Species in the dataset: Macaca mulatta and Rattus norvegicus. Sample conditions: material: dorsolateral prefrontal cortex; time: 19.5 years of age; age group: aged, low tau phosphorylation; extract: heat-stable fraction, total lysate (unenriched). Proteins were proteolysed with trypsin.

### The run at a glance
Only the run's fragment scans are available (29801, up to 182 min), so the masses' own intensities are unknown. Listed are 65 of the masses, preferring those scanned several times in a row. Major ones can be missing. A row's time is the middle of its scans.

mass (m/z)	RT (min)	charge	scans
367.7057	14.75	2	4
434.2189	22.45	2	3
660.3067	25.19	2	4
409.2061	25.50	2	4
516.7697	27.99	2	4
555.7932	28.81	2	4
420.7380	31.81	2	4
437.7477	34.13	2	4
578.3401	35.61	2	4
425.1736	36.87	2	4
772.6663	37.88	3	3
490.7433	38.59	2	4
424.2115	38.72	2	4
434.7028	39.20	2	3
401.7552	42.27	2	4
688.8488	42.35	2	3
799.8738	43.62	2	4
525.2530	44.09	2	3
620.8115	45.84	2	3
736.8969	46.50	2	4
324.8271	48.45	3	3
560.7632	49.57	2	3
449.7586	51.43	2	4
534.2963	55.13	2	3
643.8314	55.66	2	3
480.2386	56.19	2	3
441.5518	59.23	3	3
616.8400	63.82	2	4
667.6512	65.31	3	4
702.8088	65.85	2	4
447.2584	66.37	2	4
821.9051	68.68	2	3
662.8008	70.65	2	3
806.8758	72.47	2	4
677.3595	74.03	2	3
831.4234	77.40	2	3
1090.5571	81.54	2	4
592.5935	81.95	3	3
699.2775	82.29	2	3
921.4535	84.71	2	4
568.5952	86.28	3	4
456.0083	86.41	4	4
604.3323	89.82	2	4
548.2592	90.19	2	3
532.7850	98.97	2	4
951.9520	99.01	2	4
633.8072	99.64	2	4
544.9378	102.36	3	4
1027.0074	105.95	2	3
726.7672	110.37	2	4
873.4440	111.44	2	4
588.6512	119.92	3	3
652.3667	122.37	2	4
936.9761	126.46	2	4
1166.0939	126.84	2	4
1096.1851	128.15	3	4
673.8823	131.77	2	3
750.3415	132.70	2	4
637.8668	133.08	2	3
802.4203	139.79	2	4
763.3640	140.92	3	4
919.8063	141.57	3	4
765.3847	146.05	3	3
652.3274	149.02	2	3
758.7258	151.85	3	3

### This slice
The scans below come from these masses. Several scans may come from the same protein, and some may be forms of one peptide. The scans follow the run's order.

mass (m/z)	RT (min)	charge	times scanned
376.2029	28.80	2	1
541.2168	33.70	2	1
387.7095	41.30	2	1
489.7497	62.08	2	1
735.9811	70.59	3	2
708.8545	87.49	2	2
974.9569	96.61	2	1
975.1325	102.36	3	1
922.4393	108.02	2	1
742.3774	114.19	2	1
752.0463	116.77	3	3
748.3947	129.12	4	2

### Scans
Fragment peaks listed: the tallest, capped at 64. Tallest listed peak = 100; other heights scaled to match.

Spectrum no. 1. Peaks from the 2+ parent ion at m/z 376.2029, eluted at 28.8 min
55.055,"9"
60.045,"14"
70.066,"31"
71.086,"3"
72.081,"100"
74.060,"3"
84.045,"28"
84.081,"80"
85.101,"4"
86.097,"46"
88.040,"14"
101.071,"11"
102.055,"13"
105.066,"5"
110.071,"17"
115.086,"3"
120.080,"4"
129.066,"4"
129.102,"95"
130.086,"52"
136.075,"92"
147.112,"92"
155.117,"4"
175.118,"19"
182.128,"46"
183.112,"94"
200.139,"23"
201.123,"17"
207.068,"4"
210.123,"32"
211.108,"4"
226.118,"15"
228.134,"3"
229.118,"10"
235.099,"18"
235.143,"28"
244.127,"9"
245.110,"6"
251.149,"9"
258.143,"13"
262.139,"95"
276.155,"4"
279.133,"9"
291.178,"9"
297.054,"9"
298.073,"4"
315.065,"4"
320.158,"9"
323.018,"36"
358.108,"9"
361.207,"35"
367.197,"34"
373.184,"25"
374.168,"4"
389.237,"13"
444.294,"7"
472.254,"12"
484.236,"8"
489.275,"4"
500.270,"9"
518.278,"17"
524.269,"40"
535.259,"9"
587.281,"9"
Peptide: unassigned

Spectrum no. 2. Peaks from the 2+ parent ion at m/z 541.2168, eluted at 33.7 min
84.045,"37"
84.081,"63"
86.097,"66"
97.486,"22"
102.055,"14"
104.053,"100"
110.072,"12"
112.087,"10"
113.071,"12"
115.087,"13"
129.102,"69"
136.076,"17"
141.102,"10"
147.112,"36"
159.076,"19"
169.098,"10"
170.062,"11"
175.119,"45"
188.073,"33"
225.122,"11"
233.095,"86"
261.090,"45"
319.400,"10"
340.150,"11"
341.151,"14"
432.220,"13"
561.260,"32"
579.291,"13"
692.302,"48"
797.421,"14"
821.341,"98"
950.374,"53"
Peptide: MEEMEQER
Posterior probability: 99%
Protein: Rabphilin-3A (RPH3A, H9FRG9)
Peaks accounted for: 104.053 = Imm-M, 821.341 = y6, 233.095 = a2, 692.302 = y5, 261.090 = b2, 175.119 = y1, 84.045 = Imm-E-H2O, 561.260 = y4, 102.055 = Imm-E, 432.220 = y3, 112.087 = Imm-R-NH3

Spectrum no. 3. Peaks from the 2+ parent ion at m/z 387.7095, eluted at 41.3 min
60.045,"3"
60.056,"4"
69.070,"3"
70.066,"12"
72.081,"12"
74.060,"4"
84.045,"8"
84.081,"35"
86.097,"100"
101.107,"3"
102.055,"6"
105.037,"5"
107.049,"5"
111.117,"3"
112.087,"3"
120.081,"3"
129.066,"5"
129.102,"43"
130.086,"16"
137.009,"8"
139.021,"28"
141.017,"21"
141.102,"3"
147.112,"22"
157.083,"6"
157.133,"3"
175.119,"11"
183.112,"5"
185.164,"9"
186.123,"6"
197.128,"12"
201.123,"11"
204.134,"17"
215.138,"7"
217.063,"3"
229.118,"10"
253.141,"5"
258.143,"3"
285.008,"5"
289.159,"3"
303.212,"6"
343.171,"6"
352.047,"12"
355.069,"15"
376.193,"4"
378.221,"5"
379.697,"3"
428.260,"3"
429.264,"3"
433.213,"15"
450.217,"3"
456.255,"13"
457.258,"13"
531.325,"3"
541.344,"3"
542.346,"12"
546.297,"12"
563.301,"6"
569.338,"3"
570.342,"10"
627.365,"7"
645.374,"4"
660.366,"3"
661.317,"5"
Peptide: LDLGSGGR
Posterior probability: 99%
Protein: non-specific serine/threonine protein kinase (LMTK3, F6ZF93)
Peaks accounted for: 86.097 = Imm-L/I, 433.213 = y5, 546.297 = y6, 175.119 = y1, 201.123 = a2, 229.118 = b2, 661.317 = y7, 376.193 = y4, 289.159 = y3, 258.143 = LGS internal, 60.045 = Imm-S, 112.087 = Imm-R-NH3

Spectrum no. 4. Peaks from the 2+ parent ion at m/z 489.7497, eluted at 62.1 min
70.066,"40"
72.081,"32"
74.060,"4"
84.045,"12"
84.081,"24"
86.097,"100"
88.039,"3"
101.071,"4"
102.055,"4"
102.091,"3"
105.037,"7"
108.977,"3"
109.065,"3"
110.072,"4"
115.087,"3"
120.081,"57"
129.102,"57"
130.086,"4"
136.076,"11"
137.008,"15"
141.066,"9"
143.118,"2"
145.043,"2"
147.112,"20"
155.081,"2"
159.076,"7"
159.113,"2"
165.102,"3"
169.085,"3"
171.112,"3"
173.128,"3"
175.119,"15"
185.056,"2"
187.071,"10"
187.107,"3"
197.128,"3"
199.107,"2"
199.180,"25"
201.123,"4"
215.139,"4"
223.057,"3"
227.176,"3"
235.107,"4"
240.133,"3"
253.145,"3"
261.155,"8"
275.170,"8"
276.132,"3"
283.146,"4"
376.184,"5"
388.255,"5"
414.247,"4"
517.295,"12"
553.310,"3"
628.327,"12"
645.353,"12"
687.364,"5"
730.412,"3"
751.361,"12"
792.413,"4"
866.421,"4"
Peptide: ADFQELGAK
Posterior probability: 99%
Protein: Multimerin-2 (MMRN2, F7H4X6)
Peaks accounted for: 86.097 = Imm-L/I, 120.081 = Imm-F, 129.102 = y1-H2O, 84.081 = Imm-K-NH3, 147.112 = y1, 645.353 = y6, 84.045 = Imm-E-H2O, 517.295 = y5, 628.327 = y6-NH3, 187.071 = b2, 275.170 = y3, 159.076 = a2, 388.255 = y4, 201.123 = y2-NH3, 101.071 = Imm-Q, 102.055 = Imm-E, 130.086 = y1-NH3, 276.132 = FQ internal, 88.039 = Imm-D, 171.112 = LG internal, 143.118 = LG-CO internal

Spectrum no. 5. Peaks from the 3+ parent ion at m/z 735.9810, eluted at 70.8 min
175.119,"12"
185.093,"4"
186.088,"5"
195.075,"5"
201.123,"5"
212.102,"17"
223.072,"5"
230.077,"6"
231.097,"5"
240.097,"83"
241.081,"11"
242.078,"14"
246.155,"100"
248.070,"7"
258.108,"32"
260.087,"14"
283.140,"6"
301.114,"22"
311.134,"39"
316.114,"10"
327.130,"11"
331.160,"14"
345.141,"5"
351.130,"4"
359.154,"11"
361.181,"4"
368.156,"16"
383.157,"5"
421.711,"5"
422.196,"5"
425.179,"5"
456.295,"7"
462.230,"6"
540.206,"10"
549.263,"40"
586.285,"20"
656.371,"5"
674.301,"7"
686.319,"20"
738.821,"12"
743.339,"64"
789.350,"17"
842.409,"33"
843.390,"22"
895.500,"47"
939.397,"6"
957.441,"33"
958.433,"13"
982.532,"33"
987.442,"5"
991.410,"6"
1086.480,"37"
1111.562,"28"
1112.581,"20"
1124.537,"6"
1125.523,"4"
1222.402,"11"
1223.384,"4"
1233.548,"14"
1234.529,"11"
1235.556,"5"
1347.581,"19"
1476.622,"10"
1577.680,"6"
Peptide: EQAGGDATENFEDVGHSTDAR
Posterior probability: 99%
Protein: Cytochrome b5 (CYB5A, A0A1D5Q2B7)
Peaks accounted for: 246.155 = y2, 240.097 = b2-H2O, 743.339 = y7, 549.263 = y5, 311.134 = b3-H2O, 1086.480 = y10, 957.441 = y9, 842.409 = y8, 258.108 = b2, 301.114 = AGGD internal, 686.319 = y6, 1347.581 = y12, 789.350 = y14++, 368.156 = b4-H2O, 1233.548 = y11, 738.821 = y13++, 175.119 = y1, 241.081 = b2-NH3, 327.130 = TEN-H2O internal, 1476.622 = y13, 540.206 = b6-H2O, 674.301 = y12++, 1577.680 = y14, 462.230 = y4, 230.077 = GGD internal, 939.397 = y18++, 186.088 = AGG internal, 345.141 = TEN internal, 231.097 = TE internal, 425.179 = b5-H2O, 421.711 = y8++, 361.181 = y3

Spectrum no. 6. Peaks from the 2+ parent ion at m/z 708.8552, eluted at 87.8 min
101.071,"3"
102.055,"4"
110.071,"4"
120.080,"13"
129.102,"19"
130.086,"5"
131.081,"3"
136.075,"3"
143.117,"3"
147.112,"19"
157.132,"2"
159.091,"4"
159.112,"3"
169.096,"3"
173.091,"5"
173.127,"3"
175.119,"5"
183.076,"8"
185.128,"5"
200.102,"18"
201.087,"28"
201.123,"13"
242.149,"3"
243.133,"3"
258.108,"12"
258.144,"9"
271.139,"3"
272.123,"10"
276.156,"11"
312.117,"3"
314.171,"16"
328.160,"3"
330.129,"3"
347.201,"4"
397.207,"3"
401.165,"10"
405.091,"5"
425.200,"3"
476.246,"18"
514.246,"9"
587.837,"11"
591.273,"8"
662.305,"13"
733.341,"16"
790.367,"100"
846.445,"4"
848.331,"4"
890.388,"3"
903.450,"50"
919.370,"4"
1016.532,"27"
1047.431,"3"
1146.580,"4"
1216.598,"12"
Peptide: AQ[+0.9840]AELLGAADEATR
Posterior probability: 98%
Protein: ATP synthase F(1) complex subunit delta, mitochondrial (STK11, F7ERL9)
Peaks accounted for: 790.367 = y8, 903.450 = y9, 201.087 = b2, 1016.532 = y10, 476.246 = y4, 200.102 = GAA internal, 314.171 = AEL internal, 733.341 = y7, 662.305 = y6, 258.108 = AAD internal, 1216.598 = y12, 401.165 = b4, 272.123 = b3, 514.246 = b5, 183.076 = b2-H2O, 591.273 = y5, 173.091 = a2, 175.119 = y1, 347.201 = y3, 102.055 = Imm-E, 242.149 = LGA internal, 243.133 = EL internal, 330.129 = Q[+0.9840]AE internal, 312.117 = Q[+0.9840]AE-H2O internal

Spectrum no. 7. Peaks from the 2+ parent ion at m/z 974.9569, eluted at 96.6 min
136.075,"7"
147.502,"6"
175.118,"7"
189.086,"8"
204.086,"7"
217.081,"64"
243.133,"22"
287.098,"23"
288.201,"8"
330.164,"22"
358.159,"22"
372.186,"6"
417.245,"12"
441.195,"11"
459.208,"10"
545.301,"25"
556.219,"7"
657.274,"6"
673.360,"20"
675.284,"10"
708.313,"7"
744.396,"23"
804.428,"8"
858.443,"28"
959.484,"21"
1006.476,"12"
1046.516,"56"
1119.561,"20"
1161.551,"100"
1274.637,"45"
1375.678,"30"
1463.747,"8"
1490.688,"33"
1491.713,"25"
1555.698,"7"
Peptide: SELEDTLDSTNAQQELR
Posterior probability: 99%
Protein: Myosin heavy chain 14 (MYH14, F7HPP8)
Peaks accounted for: 1161.551 = y10, 217.081 = b2, 1046.516 = y9, 1274.637 = y11, 1490.688 = y13, 1375.678 = y12, 858.443 = y7, 545.301 = y4, 744.396 = y6, 243.133 = EL internal, 358.159 = LED internal, 330.164 = b3, 959.484 = y8, 673.360 = y5, 417.245 = y3, 441.195 = b4-H2O, 675.284 = b6, 459.208 = b4, 189.086 = a2, 288.201 = y2, 175.118 = y1, 556.219 = b5-H2O, 657.274 = b6-H2O

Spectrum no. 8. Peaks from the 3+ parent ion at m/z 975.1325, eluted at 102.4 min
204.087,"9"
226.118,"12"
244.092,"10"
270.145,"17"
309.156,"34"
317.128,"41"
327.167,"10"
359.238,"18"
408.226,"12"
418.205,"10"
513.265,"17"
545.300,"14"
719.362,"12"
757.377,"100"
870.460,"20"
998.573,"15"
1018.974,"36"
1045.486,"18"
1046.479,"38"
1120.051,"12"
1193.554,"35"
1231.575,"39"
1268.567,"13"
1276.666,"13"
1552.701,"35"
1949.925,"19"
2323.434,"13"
Peptide: LSSSSPGATVSPSSSDAEYDKLPDADLAR
Posterior probability: 90%
Protein: Nuclear receptor coactivator 7 (NCOA7, A0A5F8A6J1)
Peaks accounted for: 757.377 = y7, 1231.575 = y24++, 1018.974 = y19++, 870.460 = y8, 1949.925 = y18, 359.238 = y3, 513.265 = PGATVS internal, 270.145 = b3-H2O, 998.573 = y9, 545.300 = y5, 1276.666 = y11, 226.118 = PGA internal, 327.167 = PGAT internal

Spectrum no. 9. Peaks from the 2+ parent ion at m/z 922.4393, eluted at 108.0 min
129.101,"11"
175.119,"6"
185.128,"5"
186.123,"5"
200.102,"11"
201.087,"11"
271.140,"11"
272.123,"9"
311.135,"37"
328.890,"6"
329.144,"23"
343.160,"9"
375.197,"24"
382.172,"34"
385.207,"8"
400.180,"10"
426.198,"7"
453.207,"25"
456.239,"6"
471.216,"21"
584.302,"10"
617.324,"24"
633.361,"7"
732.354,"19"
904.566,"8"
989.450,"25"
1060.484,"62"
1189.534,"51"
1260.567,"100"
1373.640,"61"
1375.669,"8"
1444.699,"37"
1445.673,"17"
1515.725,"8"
Peptide: EAQAALAEAQEDLEAER
Posterior probability: 99%
Protein: Myosin heavy chain 14 (MYH14, F7HPP8)
Peaks accounted for: 1260.567 = y11, 1060.484 = y9, 1373.640 = y12, 1189.534 = y10, 1444.699 = y13, 311.135 = b3-H2O, 382.172 = b4-H2O, 453.207 = b5-H2O, 989.450 = y8, 375.197 = y3, 617.324 = y5, 329.144 = b3, 471.216 = b5, 732.354 = y6, 200.102 = AQ internal, 201.087 = b2, 271.140 = AQA internal, 400.180 = b4, 584.302 = b6, 272.123 = AEA internal, 385.207 = ALAE internal, 1515.725 = y14, 175.119 = y1, 185.128 = AL internal

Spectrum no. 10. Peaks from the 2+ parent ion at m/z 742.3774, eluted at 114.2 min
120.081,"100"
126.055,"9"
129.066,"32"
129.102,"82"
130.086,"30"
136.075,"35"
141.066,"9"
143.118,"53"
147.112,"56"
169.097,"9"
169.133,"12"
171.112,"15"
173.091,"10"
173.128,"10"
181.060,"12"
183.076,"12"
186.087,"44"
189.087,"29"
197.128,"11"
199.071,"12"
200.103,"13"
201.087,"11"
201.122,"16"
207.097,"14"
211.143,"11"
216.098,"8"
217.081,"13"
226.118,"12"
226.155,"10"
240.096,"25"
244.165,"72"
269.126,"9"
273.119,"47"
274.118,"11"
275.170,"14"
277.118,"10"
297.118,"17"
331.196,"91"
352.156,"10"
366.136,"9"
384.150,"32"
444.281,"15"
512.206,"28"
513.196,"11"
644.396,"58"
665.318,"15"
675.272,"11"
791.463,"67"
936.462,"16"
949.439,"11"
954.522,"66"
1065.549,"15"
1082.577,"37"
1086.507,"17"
Peptide: ESGQQYFSIISPK
Posterior probability: 99%
Protein: Chromosome 1 C1orf50 homolog (C1H1orf50, A0A5F7ZX19)
Peaks accounted for: 120.081 = Imm-F, 331.196 = y3, 129.102 = y1-H2O, 244.165 = y2, 791.463 = y7, 954.522 = y8, 644.396 = y6, 147.112 = y1, 273.119 = SGQ internal, 186.087 = GQ internal, 1082.577 = y9, 136.075 = Imm-Y, 384.150 = b4-H2O, 130.086 = y1-NH3, 189.087 = a2, 512.206 = b5-H2O, 201.122 = SI internal, 444.281 = y4, 1065.549 = y9-NH3, 217.081 = b2, 199.071 = b2-H2O, 675.272 = b6-H2O, 513.196 = b5-NH3, 226.155 = y2-H2O, 173.128 = SI-CO internal

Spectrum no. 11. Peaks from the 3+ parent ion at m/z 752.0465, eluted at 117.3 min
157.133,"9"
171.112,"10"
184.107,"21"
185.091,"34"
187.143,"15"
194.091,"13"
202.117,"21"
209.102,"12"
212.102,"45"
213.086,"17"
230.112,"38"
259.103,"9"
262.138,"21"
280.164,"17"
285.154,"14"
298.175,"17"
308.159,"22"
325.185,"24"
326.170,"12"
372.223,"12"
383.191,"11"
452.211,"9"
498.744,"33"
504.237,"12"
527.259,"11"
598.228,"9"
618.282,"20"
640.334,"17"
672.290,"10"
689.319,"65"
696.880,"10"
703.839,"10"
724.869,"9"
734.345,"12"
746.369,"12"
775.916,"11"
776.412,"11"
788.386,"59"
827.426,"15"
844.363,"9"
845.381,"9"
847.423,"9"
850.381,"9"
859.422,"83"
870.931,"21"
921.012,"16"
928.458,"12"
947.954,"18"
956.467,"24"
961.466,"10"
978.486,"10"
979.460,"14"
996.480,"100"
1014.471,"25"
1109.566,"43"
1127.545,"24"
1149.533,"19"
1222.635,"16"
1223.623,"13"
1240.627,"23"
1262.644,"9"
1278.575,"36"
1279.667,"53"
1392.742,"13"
Peptide: QTIGNSCGTIGLIHAVANNQDK
Posterior probability: 99%
Protein: Ubiquitin carboxyl-terminal hydrolase (UCHL1, A0A1D5RBB0)
Peaks accounted for: 996.480 = y9, 859.422 = y8, 689.319 = y6, 788.386 = y7, 1279.667 = y12, 212.102 = b2-H2O, 1109.566 = y10, 230.112 = b2, 498.744 = y9++, 1014.471 = b11-H2O, 1127.545 = b12-H2O, 956.467 = y19++, 325.185 = b3-H2O, 1240.627 = b13-H2O, 870.931 = y17++, 202.117 = a2, 262.138 = y2, 618.282 = y5, 947.954 = y19-NH3++, 640.334 = y12++, 213.086 = b2-NH3, 1222.635 = y11, 827.426 = y16++, 285.154 = IGN internal, 979.460 = y9-NH3, 1392.742 = y13, 326.170 = b3-NH3, 746.369 = precursor-NH3+++, 209.102 = HA internal, 504.237 = y4, 776.412 = y15++ isotope, 383.191 = b4-NH3, 775.916 = y15++, 696.880 = y13++, 171.112 = IG internal, 672.290 = y6-NH3, 844.363 = b9-H2O, 1262.644 = y12-NH3, 724.869 = b15-H2O++, 259.103 = GNS internal

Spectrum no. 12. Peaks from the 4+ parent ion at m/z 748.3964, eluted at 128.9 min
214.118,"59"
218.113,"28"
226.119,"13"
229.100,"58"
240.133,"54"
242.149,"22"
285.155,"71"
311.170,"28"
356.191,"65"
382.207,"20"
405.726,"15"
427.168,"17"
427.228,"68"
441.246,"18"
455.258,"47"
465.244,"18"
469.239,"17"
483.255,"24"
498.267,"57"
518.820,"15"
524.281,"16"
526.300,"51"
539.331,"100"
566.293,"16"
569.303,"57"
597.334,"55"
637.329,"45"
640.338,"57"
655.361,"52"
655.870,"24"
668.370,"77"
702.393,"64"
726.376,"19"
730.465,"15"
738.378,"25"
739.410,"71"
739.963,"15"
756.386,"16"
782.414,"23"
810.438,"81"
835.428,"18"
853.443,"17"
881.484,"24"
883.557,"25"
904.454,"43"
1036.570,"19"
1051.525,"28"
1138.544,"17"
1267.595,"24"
Peptide: AAAAAAAAAVAAAAAPAAAATTATPATPAATAATAAQ
Posterior probability: 90%
Protein: Signal recognition particle 14 kDa protein (SRP14, A0A5F8AM26)
Peaks accounted for: 810.438 = b11, 285.155 = b4, 739.410 = b10, 427.228 = b6, 356.191 = b5, 214.118 = b3, 640.338 = b9, 498.267 = b7, 569.303 = b8, 240.133 = AAP internal, 218.113 = y2, 311.170 = AAAP internal, 483.255 = PAAAAT internal, 881.484 = b12, 242.149 = AAV internal, 382.207 = PAAAA internal

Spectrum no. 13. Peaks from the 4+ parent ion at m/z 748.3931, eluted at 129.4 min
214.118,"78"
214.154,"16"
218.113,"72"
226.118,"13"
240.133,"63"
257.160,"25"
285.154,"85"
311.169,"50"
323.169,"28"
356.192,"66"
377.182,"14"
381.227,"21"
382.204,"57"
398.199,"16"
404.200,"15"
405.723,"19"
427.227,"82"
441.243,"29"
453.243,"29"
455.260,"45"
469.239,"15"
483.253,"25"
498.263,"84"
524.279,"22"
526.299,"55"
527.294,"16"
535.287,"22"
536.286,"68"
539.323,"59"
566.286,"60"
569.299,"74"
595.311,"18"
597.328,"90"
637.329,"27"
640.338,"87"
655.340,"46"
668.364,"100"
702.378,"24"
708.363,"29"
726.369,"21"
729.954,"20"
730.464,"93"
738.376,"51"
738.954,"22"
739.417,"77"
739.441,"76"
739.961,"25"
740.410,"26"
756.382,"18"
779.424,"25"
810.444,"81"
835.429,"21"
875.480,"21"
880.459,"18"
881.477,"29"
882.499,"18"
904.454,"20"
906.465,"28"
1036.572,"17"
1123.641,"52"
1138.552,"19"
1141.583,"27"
The same precursor as scan 12. Recurring here: scan 12's b6, b7, b8, b9, b10, b11, b12 and y2.
Peptide: AAAAAAAAAVAAAAAPAAAATTATPATPAATAATAAQ
Posterior probability: 90%
Protein: Signal recognition particle 14 kDa protein (SRP14, A0A5F8AM26)
Peaks accounted for: 640.338 = b9, 285.154 = b4, 498.263 = b7, 427.227 = b6, 810.444 = b11, 214.118 = b3, 739.417 = b10, 569.299 = b8, 218.113 = y2, 356.192 = b5, 240.133 = AAP internal, 382.204 = PAAAA internal, 311.169 = AAAP internal, 881.477 = b12, 1141.583 = y13, 257.160 = a4, 483.253 = PAAAAT internal

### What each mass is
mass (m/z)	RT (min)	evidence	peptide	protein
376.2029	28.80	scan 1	unknown	-
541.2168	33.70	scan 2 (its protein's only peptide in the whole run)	MEEMEQER	RPH3A (rests on one peptide)
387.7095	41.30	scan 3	LDLGSGGR	LMTK3
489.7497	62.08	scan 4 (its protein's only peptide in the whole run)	ADFQELGAK	MMRN2 (rests on one peptide)
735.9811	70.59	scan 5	EQAGGDATENFEDVGHSTDAR	CYB5A
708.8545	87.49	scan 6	AQ[+0.9840]AELLGAADEATR	STK11
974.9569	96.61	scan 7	SELEDTLDSTNAQQELR	MYH14
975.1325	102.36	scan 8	LSSSSPGATVSPSSSDAEYDKLPDADLAR	NCOA7
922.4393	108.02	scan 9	EAQAALAEAQEDLEAER	MYH14
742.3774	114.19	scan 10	ESGQQYFSIISPK	C1H1orf50
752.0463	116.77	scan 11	QTIGNSCGTIGLIHAVANNQDK	UCHL1
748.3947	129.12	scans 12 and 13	AAAAAAAAAVAAAAAPAAAATTATPATPAATAATAAQ	SRP14

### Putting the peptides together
- Scans 7 and 9: 2 peptides of Myosin heavy chain 14 (MYH14, F7HPP8). These scans cover residues 1173-1189 and 1211-1227 of its 2035 residues.